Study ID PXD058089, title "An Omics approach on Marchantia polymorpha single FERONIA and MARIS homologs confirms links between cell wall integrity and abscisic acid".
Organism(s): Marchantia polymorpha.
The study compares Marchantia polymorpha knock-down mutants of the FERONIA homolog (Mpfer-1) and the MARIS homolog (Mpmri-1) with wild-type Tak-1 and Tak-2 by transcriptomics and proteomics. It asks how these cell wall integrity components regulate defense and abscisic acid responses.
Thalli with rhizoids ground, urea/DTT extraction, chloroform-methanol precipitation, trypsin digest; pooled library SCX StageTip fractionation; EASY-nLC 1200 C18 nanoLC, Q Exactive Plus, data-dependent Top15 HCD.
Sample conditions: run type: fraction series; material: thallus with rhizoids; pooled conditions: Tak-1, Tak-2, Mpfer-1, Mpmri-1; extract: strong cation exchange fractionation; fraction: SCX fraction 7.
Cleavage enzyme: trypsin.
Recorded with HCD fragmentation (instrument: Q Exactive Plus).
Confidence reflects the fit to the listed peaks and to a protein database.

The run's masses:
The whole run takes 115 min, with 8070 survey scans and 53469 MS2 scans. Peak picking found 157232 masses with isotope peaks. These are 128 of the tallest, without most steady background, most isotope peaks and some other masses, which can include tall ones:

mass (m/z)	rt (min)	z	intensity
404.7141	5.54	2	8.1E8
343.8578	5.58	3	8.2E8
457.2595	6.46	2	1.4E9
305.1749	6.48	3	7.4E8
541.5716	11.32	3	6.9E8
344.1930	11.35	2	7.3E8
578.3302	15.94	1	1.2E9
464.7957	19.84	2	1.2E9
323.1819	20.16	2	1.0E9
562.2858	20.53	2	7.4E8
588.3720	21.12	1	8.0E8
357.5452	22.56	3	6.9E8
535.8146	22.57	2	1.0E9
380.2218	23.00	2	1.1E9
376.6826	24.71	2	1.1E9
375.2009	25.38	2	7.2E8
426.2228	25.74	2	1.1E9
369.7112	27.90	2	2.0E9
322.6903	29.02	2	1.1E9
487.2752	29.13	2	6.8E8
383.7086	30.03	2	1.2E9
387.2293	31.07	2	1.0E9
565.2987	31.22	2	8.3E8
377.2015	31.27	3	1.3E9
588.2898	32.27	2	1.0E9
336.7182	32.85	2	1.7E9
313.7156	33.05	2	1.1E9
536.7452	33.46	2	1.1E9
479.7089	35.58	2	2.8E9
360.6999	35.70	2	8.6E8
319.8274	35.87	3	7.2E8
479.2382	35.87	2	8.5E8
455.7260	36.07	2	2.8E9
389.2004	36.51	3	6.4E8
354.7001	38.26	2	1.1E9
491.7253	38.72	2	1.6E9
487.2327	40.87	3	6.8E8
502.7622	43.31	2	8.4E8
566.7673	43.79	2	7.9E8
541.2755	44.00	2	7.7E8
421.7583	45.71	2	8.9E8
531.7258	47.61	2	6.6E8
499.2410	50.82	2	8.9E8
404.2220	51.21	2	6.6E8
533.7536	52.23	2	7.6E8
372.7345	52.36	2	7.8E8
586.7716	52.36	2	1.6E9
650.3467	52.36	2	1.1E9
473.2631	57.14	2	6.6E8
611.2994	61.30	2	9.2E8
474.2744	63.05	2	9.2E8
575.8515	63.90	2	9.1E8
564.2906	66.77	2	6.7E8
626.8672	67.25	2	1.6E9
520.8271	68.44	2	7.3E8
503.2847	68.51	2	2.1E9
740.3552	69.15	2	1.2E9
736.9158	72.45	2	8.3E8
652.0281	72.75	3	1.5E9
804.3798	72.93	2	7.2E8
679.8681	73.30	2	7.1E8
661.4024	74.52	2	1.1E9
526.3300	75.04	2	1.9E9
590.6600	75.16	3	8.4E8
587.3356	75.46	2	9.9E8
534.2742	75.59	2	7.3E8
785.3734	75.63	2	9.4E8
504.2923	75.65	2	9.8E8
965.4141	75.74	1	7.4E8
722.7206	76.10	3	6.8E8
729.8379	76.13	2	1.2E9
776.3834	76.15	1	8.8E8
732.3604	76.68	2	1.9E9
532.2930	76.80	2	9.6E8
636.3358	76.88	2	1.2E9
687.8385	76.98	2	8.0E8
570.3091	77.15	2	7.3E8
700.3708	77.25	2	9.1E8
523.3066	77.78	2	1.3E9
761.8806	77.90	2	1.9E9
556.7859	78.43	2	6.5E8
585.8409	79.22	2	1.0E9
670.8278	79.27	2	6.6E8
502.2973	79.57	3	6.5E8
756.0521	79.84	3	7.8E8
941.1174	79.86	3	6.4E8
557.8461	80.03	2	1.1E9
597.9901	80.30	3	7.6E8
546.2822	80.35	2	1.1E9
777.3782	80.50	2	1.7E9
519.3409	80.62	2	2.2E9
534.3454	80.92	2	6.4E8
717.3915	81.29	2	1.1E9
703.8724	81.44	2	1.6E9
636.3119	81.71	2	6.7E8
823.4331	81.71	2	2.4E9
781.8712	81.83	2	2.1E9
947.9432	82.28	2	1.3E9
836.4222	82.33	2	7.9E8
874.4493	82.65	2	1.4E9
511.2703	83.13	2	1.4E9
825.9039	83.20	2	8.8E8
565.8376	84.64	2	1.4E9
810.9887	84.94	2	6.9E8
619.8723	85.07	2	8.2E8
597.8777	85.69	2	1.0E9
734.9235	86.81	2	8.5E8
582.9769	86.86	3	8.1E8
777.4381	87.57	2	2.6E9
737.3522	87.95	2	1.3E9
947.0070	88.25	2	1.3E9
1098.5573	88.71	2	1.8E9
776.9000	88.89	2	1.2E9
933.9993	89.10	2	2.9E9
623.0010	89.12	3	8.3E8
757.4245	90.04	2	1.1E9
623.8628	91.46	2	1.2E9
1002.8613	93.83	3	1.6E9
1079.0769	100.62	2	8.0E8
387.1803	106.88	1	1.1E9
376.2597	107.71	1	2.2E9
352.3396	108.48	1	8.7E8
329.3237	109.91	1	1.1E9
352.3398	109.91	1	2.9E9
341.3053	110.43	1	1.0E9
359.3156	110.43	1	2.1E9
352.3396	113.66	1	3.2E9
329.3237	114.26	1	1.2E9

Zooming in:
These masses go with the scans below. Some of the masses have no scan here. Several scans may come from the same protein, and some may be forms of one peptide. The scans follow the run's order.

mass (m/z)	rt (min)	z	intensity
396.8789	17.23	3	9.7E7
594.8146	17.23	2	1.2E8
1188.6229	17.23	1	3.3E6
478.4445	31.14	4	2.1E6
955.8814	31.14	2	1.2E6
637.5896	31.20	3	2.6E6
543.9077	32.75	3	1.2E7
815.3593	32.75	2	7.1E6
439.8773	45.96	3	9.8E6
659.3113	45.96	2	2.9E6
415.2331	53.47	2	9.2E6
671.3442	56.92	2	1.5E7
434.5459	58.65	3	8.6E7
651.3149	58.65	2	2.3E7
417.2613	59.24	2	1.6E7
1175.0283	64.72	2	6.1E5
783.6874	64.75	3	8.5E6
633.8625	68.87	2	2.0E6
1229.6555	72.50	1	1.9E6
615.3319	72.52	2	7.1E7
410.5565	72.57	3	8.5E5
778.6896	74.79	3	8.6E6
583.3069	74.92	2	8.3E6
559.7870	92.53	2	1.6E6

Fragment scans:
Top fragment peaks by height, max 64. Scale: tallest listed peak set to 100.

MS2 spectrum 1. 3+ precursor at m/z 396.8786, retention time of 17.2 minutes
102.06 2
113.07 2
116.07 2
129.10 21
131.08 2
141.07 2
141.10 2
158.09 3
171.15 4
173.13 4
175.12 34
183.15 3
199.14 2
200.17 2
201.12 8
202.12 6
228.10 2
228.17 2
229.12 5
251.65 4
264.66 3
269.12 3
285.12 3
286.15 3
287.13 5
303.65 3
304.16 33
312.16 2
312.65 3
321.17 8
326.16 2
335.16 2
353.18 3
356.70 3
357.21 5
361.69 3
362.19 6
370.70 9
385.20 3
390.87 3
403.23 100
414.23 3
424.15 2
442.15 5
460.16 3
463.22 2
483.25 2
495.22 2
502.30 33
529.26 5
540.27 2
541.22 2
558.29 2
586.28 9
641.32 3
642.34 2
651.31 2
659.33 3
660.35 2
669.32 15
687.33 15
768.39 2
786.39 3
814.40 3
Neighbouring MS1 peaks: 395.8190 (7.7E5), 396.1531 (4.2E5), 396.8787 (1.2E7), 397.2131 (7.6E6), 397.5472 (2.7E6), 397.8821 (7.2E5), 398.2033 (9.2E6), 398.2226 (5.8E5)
Assigned peaks: y1 (175.12); y2 (304.16); y3 (403.23); y3^2+ (202.12); y4 (502.30); y4^2+ (251.65); b2 (228.17); b3 (357.21); b4 (414.23); b5 (529.26); b6 (586.28); b7 (687.33); b8 (786.39); y1-17 (158.09); y2-18 (286.15); y2-17 (287.13); y8-18 (814.40); b7-18 (669.32); b7-18^2+ (335.16); b8-18 (768.39); a2 (200.17); a6 (558.29); a7 (659.33); parent-18^3+ (390.87); int. VV-28 (171.15); int. TV-28 (173.13); int. VV (199.14); int. TV (201.12); int. VE (229.12); Imm-E (102.06)
Best candidate: KVEGDGTVVER
Est. probability: 99%
Runners-up: nothing close

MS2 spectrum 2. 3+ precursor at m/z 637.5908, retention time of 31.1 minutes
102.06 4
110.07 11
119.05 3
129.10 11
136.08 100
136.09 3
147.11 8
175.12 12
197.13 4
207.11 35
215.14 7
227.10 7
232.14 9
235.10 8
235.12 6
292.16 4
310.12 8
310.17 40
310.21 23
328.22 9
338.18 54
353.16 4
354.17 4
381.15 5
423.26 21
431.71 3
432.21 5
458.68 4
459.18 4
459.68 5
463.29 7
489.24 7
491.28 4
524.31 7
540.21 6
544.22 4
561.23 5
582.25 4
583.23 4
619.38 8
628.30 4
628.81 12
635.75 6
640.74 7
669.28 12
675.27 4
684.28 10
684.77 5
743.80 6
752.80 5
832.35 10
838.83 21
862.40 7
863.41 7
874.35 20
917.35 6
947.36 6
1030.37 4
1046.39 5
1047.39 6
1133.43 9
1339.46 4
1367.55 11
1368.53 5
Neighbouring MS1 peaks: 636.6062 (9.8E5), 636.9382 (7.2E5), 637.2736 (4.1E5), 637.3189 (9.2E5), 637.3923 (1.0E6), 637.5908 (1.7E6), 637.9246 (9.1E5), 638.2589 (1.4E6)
Assigned peaks: y1 (175.12); y2 (338.18); y4 (582.25); y5 (669.28); y6 (832.35); y7 (947.36); y9 (1133.43); y10^2+ (635.75); y11 (1367.55); y11^2+ (684.28); y12^2+ (752.80); y14^2+ (838.83); y15^2+ (874.35); y15^3+ (583.23); b5 (544.22); b10^2+ (540.21); y11-18^2+ (675.27); y12-18^2+ (743.80); a2 (207.11); int. HP (235.12); int. AGDH (381.15); Imm-E (102.06); Imm-H (110.07); Imm-Y (136.08)
Best candidate: YAGDHPHGEDYSEDYR
Est. probability: 99%
Runners-up: nothing close

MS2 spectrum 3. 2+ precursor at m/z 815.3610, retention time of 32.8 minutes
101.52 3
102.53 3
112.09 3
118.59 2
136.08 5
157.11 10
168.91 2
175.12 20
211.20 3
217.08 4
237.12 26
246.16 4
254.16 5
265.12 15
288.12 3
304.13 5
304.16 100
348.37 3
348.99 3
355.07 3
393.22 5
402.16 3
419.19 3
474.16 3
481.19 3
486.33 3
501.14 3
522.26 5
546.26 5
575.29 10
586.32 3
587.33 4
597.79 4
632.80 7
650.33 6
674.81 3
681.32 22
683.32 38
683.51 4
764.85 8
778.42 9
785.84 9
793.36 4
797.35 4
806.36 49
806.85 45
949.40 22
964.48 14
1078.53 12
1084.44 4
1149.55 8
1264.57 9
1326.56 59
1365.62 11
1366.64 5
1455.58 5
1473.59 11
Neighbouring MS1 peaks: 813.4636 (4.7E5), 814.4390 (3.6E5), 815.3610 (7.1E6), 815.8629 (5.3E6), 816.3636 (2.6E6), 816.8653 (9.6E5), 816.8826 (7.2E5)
Assigned peaks: y1 (175.12); y2 (304.16); y3 (419.19); y5 (681.32); y10 (1084.44); y13 (1473.59); b2 (254.16); b4 (546.26); b9 (949.40); b12 (1326.56); b13 (1455.58); y1-18 (157.11); y3-17 (402.16); parent-18^2+ (806.36); parent-17^2+ (806.85); Imm-R-17 (112.09); Imm-Y (136.08)
Best candidate: RPYEGGSSDYVDER
Est. probability: 99%
Runners-up: nothing close
Likely also present: TYTDANGEKQEFAR (2+), giving y2 (246.16); b2 (265.12); y3 (393.22); b4 (481.19); y4 (522.26); y6 (778.42); y8 (964.48); y9 (1078.53)

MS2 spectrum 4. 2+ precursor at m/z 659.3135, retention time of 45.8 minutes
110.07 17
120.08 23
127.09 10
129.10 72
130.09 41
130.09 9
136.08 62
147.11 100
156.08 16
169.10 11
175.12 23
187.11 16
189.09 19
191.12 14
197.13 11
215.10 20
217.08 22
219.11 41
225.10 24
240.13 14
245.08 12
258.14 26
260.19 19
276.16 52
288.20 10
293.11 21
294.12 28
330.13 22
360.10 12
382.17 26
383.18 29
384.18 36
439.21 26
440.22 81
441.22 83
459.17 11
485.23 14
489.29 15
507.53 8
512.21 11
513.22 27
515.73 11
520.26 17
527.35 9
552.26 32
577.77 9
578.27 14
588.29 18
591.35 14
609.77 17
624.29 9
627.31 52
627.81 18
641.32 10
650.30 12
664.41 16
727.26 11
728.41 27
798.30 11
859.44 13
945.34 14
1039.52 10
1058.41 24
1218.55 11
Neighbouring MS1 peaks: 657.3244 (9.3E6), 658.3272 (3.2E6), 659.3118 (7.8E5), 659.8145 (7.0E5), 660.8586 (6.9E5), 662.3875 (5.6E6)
Assigned peaks: y1 (147.11); y2 (260.19); y5 (591.35); y6 (728.41); y7 (859.44); y9^2+ (552.26); y10 (1218.55); y10^2+ (609.77); b2 (215.10); b3 (330.13); b4 (459.17); b6 (727.26); b7 (798.30); b8 (945.34); b9 (1058.41); y1-18 (129.10); y1-17 (130.09); y5-64 (527.35); y6-64 (664.41); y9-64 (1039.52); y9-64^2+ (520.26); y10-64^2+ (577.77); a2 (187.11); parent-64^2+ (627.31); parent-18^2+ (650.30); int. DDE (360.10); Imm-H (110.07)
Best candidate: VDDEMHAM(ox)LIK
Est. probability: 99%
Runners-up: nothing close

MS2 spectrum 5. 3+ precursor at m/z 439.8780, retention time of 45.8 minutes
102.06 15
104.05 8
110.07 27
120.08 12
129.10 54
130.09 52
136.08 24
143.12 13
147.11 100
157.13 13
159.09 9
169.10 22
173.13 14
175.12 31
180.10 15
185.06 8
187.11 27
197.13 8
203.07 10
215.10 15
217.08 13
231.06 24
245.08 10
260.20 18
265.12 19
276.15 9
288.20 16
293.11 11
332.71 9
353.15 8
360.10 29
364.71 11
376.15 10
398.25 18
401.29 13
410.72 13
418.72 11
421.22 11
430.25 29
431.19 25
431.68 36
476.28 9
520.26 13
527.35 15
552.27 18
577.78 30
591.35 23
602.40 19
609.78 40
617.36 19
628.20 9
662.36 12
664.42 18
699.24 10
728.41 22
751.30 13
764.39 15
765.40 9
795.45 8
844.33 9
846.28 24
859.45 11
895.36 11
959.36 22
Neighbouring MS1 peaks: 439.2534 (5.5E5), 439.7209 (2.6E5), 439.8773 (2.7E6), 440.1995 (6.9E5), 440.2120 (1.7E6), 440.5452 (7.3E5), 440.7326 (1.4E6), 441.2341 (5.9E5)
Same neutral mass as scan 4, in a different charge state and at about the same time. Shared peaks include that scan's b2, y1, y2, y5, y6, y7, y9^2+ and y10^2+.
Assigned peaks: y1 (147.11); y2 (260.20); y5 (591.35); y6 (728.41); y6^2+ (364.71); y7 (859.45); y9^2+ (552.27); y10^2+ (609.78); b2 (215.10); y1-18 (129.10); y1-17 (130.09); y5-64 (527.35); y6-64 (664.42); y6-64^2+ (332.71); y7-64 (795.45); y10-64^2+ (577.78); a2 (187.11); int. DDE (360.10); Imm-E (102.06); Imm-M (104.05); Imm-H (110.07)
Best candidate: VDDEMHAM(ox)LIK
Est. probability: 99%
Runners-up: nothing close

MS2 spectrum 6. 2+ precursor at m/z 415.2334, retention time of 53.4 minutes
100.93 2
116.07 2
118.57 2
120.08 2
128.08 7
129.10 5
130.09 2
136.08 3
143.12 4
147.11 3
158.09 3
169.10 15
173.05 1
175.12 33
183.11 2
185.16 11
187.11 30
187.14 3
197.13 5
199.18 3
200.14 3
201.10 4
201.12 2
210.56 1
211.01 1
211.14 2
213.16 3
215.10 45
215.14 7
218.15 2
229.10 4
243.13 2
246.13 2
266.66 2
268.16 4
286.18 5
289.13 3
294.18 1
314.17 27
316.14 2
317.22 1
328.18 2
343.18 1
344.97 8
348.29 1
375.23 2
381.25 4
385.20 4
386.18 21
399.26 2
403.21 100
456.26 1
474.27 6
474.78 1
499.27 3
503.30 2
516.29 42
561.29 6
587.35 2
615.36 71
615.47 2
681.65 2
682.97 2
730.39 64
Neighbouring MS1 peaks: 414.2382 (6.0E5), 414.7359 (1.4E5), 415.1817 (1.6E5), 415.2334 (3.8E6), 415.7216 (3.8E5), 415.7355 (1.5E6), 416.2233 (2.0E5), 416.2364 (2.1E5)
Assigned peaks: y1 (175.12); y3 (403.21); y4 (516.29); y5 (615.36); y6 (730.39); b2 (215.10); b3 (314.17); y1-17 (158.09); y2-17 (289.13); y3-18 (385.20); y3-17 (386.18); y4-17 (499.27); a2 (187.11); a3 (286.18); int. VI-28 (185.16); int. PM-28 (201.10); int. IP (211.14); int. VI (213.16); int. PM (229.10)
Best candidate: VDVIPMR
Est. probability: 99%
Runners-up: nothing close

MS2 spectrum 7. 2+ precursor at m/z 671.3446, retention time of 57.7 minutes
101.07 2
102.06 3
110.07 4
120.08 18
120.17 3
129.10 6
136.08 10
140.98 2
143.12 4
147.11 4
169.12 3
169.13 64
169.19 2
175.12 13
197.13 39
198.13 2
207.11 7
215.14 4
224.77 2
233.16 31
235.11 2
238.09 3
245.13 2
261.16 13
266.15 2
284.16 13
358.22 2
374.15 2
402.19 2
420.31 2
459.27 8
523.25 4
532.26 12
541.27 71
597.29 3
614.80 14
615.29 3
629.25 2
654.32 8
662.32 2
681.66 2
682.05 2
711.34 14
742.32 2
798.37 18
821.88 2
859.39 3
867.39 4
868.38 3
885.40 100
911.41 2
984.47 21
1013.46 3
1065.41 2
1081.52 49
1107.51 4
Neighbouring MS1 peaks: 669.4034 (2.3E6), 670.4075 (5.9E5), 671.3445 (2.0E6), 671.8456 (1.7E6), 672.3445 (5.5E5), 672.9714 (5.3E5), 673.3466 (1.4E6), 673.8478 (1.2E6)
Assigned peaks: y1 (175.12); y6 (654.32); y7 (711.34); y8 (798.37); y9 (885.40); y10 (984.47); y11 (1081.52); y11^2+ (541.27); y12^2+ (614.80); b2 (261.16); b3 (358.22); y9-18 (867.39); y9-17 (868.38); y11-18^2+ (532.26); a2 (233.16); int. PV-28 (169.13); int. PV (197.13); int. YA-28 (207.11); int. YA (235.11); int. FP (245.13); int. PVS-18 (266.15); int. PVS (284.16); Imm-F (120.08); Imm-Y (136.08); int. PV M+1 (198.13)
Best candidate: IFPVSSGGSTYAR
Est. probability: 99%
Runners-up: nothing close

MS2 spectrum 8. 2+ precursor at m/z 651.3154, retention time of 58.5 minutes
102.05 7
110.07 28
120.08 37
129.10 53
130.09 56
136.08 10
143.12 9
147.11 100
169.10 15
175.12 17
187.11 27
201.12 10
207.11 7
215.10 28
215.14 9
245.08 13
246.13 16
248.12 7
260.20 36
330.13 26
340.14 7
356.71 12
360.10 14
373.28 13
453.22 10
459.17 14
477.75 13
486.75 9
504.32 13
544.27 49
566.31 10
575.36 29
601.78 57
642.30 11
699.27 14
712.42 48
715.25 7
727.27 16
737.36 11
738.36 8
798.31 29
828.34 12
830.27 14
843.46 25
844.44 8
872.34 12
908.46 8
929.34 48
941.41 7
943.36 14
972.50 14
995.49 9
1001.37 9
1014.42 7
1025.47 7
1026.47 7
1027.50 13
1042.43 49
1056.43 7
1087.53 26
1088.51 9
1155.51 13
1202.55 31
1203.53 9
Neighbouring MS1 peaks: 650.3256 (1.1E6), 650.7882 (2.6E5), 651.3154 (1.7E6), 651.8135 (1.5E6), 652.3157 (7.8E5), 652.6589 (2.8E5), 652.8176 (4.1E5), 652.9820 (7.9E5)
Compared with scan 5, this peptide measures about 16.00 Da lighter. Recurring here: scan 5's b2, y1 and y2. Moved by the same mass, divided by the ion's charge: scan 5's y5 to 575.36, y6 to 712.42, y6^2+ to 356.71, y7 to 843.46, y9^2+ to 544.27.
Assigned peaks: y1 (147.11); y2 (260.20); y3 (373.28); y4 (504.32); y5 (575.36); y6 (712.42); y6^2+ (356.71); y7 (843.46); y8 (972.50); y8^2+ (486.75); y9 (1087.53); y9^2+ (544.27); y10 (1202.55); y10^2+ (601.78); b2 (215.10); b3 (330.13); b4 (459.17); b6 (727.27); b7 (798.31); b8 (929.34); b9 (1042.43); b10 (1155.51); y1-18 (129.10); y1-17 (130.09); y8-18^2+ (477.75); a2 (187.11); parent-18^2+ (642.30); int. DE (245.08); int. MHA (340.14); int. DDE (360.10); int. HAML (453.22); Imm-E (102.05); Imm-H (110.07)
Best candidate: VDDEMHAMLIK
Est. probability: 99%
Runners-up: nothing close

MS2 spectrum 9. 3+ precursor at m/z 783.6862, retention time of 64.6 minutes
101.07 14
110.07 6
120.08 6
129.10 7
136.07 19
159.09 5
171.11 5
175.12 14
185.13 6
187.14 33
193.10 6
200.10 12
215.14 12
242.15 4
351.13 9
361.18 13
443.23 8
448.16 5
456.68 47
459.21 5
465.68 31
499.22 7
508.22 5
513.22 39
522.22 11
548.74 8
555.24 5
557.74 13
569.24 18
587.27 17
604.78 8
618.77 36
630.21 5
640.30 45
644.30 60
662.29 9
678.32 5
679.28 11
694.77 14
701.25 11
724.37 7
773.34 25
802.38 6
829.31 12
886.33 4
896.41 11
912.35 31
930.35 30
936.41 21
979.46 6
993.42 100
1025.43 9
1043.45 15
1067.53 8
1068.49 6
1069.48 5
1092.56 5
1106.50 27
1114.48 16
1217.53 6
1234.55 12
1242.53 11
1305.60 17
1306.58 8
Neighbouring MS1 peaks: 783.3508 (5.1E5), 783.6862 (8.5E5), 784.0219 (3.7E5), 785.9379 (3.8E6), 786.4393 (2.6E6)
Assigned peaks: y1 (175.12); y3 (361.18); y5 (587.27); y6 (644.30); y7 (773.34); y8 (936.41); y9 (993.42); y10 (1106.50); y11 (1234.55); y12 (1305.60); b5 (630.21); b6 (701.25); b6^2+ (351.13); b7 (829.31); b8 (930.35); b8^2+ (465.68); b9 (1043.45); b9^2+ (522.22); b10 (1114.48); b10^2+ (557.74); b11 (1242.53); b12^2+ (678.32); y11-17 (1217.53); b8-18 (912.35); b8-18^2+ (456.68); b9-18 (1025.43); b9-18^2+ (513.22); b10-18^2+ (548.74); int. LG (171.11); int. IA (185.13); int. TI-28 (187.14); int. AQ (200.10); int. TI (215.14); int. QL (242.15); Imm-Q (101.07); Imm-H (110.07); Imm-Y (136.07)
Best candidate: HTEM(ox)DAQTIAQLGYEGPEGER at M+1
Est. probability: 95%
Runners-up: nothing close

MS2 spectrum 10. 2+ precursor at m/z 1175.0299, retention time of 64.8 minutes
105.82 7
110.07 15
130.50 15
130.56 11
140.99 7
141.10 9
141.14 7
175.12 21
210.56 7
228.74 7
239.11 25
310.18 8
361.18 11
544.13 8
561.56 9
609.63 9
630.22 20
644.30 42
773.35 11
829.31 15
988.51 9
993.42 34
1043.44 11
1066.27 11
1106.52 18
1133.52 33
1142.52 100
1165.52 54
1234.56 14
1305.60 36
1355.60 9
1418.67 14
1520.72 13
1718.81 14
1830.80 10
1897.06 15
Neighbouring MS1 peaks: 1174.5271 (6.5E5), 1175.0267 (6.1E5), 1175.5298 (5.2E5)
Assigned peaks: y1 (175.12); y3 (361.18); y6 (644.30); y7 (773.35); y9 (993.42); y10 (1106.52); y11 (1234.56); y12 (1305.60); y13 (1418.67); y16 (1718.81); b2 (239.11); b5 (630.22); b7 (829.31); b9 (1043.44); b12 (1355.60); parent-64^2+ (1142.52); parent-18^2+ (1165.52); Imm-H (110.07)
Best candidate: HTEM(ox)DAQTIAQLGYEGPEGER at M+1
Est. probability: 99%
Runners-up: nothing close

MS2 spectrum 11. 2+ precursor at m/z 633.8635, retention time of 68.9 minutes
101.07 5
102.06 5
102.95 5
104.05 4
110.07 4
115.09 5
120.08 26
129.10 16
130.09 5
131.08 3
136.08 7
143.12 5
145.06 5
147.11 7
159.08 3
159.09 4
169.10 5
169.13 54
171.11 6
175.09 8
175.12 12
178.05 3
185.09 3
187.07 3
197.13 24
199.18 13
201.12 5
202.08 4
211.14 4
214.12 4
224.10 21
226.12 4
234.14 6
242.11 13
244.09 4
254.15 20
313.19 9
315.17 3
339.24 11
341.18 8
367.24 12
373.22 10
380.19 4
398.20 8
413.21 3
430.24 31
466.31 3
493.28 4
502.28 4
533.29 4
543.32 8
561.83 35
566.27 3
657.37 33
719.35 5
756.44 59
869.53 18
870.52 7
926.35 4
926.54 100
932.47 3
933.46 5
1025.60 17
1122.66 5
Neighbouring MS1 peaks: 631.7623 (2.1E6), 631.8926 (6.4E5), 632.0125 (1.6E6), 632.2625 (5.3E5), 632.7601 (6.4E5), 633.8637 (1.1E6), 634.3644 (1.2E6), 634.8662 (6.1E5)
Assigned peaks: y1 (175.12); y3 (373.22); y4 (430.24); y5 (543.32); y6 (657.37); y7 (756.44); y8 (869.53); y9 (926.54); y10 (1025.60); y11 (1122.66); y11^2+ (561.83); b2 (145.06); b3 (242.11); b4 (341.18); b5 (398.20); y4-17 (413.21); b3-18 (224.10); b5-18 (380.19); b6-18 (493.28); a3 (214.12); a4 (313.19); int. GI-28 (143.12); int. PV-28 (169.13); int. GI (171.11); int. SP (185.09); int. PV (197.13); int. PVG (254.15); int. PVGI (367.24); int. PVGIV (466.31)
Best candidate: GSPVGIVNIGPTR
Est. probability: 99%
Runners-up: nothing close

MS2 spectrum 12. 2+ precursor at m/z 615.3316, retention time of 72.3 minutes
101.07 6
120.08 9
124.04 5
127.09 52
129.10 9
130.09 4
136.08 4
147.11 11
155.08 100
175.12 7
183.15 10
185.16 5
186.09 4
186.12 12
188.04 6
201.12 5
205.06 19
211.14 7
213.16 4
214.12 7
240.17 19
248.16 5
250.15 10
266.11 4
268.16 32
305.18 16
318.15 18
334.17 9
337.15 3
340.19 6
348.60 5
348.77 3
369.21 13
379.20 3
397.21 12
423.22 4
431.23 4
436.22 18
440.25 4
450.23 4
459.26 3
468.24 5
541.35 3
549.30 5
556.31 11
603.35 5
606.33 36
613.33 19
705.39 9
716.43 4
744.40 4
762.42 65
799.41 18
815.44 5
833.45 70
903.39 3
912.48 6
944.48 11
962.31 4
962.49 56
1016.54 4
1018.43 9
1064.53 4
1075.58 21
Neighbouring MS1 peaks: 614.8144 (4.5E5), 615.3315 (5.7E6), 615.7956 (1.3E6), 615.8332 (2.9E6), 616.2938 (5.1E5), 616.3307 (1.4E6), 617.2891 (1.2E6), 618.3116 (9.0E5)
Assigned peaks: y1 (147.11); y2 (248.16); y3 (305.18); y4 (436.22); y5 (549.30); y6 (606.33); y7 (705.39); y8 (762.42); y9 (833.45); y10 (962.49); y11 (1075.58); b2 (155.08); b3 (268.16); b4 (397.21); b5 (468.24); y1-18 (129.10); y1-17 (130.09); y8-18 (744.40); y9-18 (815.44); y10-18 (944.48); b3-18 (250.15); b4-18 (379.20); b5-18 (450.23); a2 (127.09); a3 (240.17); a4 (369.21); a5 (440.25); int. PL-28 (183.15); int. PL (211.14); int. GVG (214.12); int. PLE (340.19)
Best candidate: GPLEAGVGLMGTK
Est. probability: 99%
Runners-up: nothing close

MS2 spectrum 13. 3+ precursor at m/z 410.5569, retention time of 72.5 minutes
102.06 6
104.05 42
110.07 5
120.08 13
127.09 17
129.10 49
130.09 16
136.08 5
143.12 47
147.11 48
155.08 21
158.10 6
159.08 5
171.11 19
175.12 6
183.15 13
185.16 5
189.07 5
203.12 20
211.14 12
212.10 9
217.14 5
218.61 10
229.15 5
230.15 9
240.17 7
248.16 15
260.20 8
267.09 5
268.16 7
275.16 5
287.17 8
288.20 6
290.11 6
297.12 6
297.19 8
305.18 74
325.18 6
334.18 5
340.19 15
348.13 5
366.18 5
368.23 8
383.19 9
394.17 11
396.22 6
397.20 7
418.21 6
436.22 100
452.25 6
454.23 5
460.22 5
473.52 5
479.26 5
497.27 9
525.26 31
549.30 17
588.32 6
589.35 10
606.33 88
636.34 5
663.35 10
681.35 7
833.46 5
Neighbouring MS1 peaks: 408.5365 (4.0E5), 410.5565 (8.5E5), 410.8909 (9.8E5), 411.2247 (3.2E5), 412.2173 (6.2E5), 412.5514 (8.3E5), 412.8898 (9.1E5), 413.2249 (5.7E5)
The same neutral mass as scan 12, at another charge and at about the same time. The peaks in common include scan 12's b4, y1, y2, y3, y4, y5, y6 and y9.
Assigned peaks: y1 (147.11); y2 (248.16); y3 (305.18); y4 (436.22); y4^2+ (218.61); y5 (549.30); y5^2+ (275.16); y6 (606.33); y9 (833.46); b2 (155.08); b3 (268.16); b4 (397.20); b6 (525.26); b8 (681.35); y1-18 (129.10); y1-17 (130.09); y2-18 (230.15); y3-18 (287.17); y4-18 (418.21); y6-18 (588.32); b8-18 (663.35); a2 (127.09); a3 (240.17); a6 (497.27); int. GL-28 (143.12); int. GT (159.08); int. GL (171.11); int. PL-28 (183.15); int. MG (189.07); int. PL (211.14); int. MGT (290.11); int. PLE (340.19); Imm-E (102.06); Imm-M (104.05)
Best candidate: GPLEAGVGLMGTK
Est. probability: 99%
Runners-up: nothing close

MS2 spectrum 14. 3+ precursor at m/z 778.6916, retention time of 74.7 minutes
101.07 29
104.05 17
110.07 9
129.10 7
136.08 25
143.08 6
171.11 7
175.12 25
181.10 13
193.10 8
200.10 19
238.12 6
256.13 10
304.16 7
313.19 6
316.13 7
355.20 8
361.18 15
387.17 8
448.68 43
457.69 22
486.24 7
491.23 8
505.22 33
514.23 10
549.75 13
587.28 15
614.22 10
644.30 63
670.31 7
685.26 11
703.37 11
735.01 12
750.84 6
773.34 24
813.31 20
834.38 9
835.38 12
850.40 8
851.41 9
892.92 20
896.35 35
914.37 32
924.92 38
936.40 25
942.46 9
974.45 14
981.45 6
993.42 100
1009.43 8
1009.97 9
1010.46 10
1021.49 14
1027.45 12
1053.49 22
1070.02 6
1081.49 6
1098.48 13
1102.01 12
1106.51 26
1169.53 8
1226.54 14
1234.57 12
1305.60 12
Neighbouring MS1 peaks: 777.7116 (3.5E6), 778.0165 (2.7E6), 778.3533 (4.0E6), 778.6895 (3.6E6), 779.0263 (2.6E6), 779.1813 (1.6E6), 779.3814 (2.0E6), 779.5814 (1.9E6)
Assigned peaks: y1 (175.12); y2 (304.16); y3 (361.18); y3^2+ (181.10); y5 (587.28); y6 (644.30); y7 (773.34); y7^2+ (387.17); y8 (936.40); y9 (993.42); y10 (1106.51); y11 (1234.57); y12 (1305.60); b5 (614.22); b6 (685.26); b7 (813.31); b8 (914.37); b8^2+ (457.69); b9 (1027.45); b9^2+ (514.23); b10 (1098.48); b10^2+ (549.75); b11 (1226.54); b12^2+ (670.31); y16-17^2+ (851.41); b8-18 (896.35); b8-18^2+ (448.68); b9-18 (1009.43); b9-18^2+ (505.22); int. LG (171.11); int. AQ (200.10); int. IAQ (313.19); Imm-Q (101.07); Imm-M (104.05); Imm-H (110.07); Imm-Y (136.08)
Best candidate: HTEMDAQTIAQLGYEGPEGER at M+2
Est. probability: 99%
Runners-up: nothing close

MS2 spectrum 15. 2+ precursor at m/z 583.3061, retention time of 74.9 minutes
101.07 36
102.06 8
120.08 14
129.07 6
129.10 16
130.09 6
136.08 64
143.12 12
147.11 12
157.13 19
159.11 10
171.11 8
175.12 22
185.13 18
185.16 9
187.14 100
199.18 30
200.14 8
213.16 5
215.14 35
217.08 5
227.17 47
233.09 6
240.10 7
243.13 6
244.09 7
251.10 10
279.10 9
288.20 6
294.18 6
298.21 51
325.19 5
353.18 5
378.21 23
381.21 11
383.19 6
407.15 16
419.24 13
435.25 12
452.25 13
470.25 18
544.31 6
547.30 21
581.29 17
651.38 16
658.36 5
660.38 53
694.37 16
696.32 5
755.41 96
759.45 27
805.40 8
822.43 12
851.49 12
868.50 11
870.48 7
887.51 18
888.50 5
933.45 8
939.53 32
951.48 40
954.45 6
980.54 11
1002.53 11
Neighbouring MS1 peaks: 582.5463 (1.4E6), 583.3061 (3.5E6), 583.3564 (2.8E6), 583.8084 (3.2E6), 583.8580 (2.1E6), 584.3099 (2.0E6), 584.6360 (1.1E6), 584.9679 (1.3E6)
Assigned peaks: y1 (147.11); y2 (294.18); y3 (381.21); y4 (452.25); y5 (581.29); y6 (694.37); y7 (822.43); y8 (951.48); b2 (215.14); y1-18 (129.10); y1-17 (130.09); y7-17 (805.40); a2 (187.14); Imm-Q (101.07); Imm-E (102.06); Imm-F (120.08)
Best candidate: TLEQIEASFK
Est. probability: 99%
Runners-up: nothing close

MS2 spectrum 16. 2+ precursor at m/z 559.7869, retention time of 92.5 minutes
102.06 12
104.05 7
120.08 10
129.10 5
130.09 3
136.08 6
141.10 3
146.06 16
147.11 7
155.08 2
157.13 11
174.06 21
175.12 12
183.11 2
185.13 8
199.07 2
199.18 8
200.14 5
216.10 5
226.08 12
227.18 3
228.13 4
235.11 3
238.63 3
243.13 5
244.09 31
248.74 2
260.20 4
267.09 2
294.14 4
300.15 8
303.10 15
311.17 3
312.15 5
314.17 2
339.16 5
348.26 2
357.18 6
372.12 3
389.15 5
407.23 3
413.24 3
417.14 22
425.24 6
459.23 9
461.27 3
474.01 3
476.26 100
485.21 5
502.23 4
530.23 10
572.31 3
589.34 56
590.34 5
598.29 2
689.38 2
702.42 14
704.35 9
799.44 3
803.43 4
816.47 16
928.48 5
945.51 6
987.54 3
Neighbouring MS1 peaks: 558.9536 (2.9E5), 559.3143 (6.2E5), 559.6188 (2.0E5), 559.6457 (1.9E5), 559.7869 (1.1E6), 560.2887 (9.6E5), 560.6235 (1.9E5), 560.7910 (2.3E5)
Assigned peaks: y1 (175.12); y4 (476.26); y4^2+ (238.63); y5 (589.34); y6 (702.42); y7 (816.47); y8 (945.51); b1 (174.06); b2 (303.10); b3 (417.14); b4 (530.23); y4-17 (459.23); y5-17 (572.31); y7-17 (799.44); y8-17 (928.48); a1 (146.06); a3 (389.15); a4 (502.23); int. PG (155.08); int. II-28 (199.18); int. NI-28 (200.14); int. EN-28 (216.10); int. EN-18 (226.08); int. II (227.18); int. NI (228.13); int. EN (244.09); int. ENI-18 (339.16); int. ENI (357.18); Imm-E (102.06); Imm-M (104.05); Imm-F (120.08)
Best candidate: (ac)-MENIIPGFR
Est. probability: 99%
Runners-up: nothing close

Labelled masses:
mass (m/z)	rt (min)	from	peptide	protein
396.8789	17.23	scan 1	KVEGDGTVVER	Uncharacterized protein (A0A176VIS7)
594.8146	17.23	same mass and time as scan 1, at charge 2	KVEGDGTVVER	Uncharacterized protein (A0A176VIS7)
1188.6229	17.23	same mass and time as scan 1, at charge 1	KVEGDGTVVER	Uncharacterized protein (A0A176VIS7)
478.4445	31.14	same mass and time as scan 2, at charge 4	YAGDHPHGEDYSEDYR	Uncharacterized protein (A0A176VIS7)
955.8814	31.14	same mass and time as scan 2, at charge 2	YAGDHPHGEDYSEDYR	Uncharacterized protein (A0A176VIS7)
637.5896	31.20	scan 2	YAGDHPHGEDYSEDYR	Uncharacterized protein (A0A176VIS7)
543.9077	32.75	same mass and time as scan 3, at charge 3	RPYEGGSSDYVDER	Uncharacterized protein (A0A176VIS7)
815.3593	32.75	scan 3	RPYEGGSSDYVDER	Uncharacterized protein (A0A176VIS7)
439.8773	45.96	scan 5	VDDEMHAM(ox)LIK	Large ribosomal subunit protein uL3c (A0A176WQE3)
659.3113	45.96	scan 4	VDDEMHAM(ox)LIK	Large ribosomal subunit protein uL3c (A0A176WQE3)
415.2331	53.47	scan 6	VDVIPMR	Large ribosomal subunit protein uL3c (A0A176WQE3)
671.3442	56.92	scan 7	IFPVSSGGSTYAR	Uncharacterized protein (A0A176VIS7)
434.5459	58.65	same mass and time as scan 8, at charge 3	VDDEMHAMLIK	Large ribosomal subunit protein uL3c (A0A176WQE3)
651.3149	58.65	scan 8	VDDEMHAMLIK	Large ribosomal subunit protein uL3c (A0A176WQE3)
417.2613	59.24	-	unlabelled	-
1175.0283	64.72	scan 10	HTEM(ox)DAQTIAQLGYEGPEGER at M+1	Uncharacterized protein (A0A176VIS7)
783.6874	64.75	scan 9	HTEM(ox)DAQTIAQLGYEGPEGER at M+1	Uncharacterized protein (A0A176VIS7)
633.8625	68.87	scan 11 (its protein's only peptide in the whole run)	GSPVGIVNIGPTR	NAD-dependent protein deacylase (A0AAF6BH70) (rests on one peptide)
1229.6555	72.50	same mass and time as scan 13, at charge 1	GPLEAGVGLMGTK	Large ribosomal subunit protein uL3c (A0A176WQE3)
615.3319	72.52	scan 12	GPLEAGVGLMGTK	Large ribosomal subunit protein uL3c (A0A176WQE3)
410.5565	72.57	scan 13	GPLEAGVGLMGTK	Large ribosomal subunit protein uL3c (A0A176WQE3)
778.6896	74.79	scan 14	HTEMDAQTIAQLGYEGPEGER at M+2	Uncharacterized protein (A0A176VIS7)
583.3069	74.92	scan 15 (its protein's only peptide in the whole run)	TLEQIEASFK	Major facilitator superfamily (MFS) profile domain-containing protein (A0AAF6BS65) (rests on one peptide)
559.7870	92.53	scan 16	(ac)-MENIIPGFR	Uncharacterized protein (A0A176VIS7)

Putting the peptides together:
- Scans 1, 2, 3, 7, 9, 10, 14 and 16: 6 peptides of Uncharacterized protein (AXG93_203s1140, A0A176VIS7). These scans cover residues 1-9, 57-77, 187-202, 224-247 and 298-311 of its 315 residues.
- Scans 4, 5, 6, 8, 12 and 13: 3 peptides of Large ribosomal subunit protein uL3c (AXG93_4491s1200, A0A176WQE3). These scans cover residues 141-153, 217-223 and 326-336 of its 361 residues.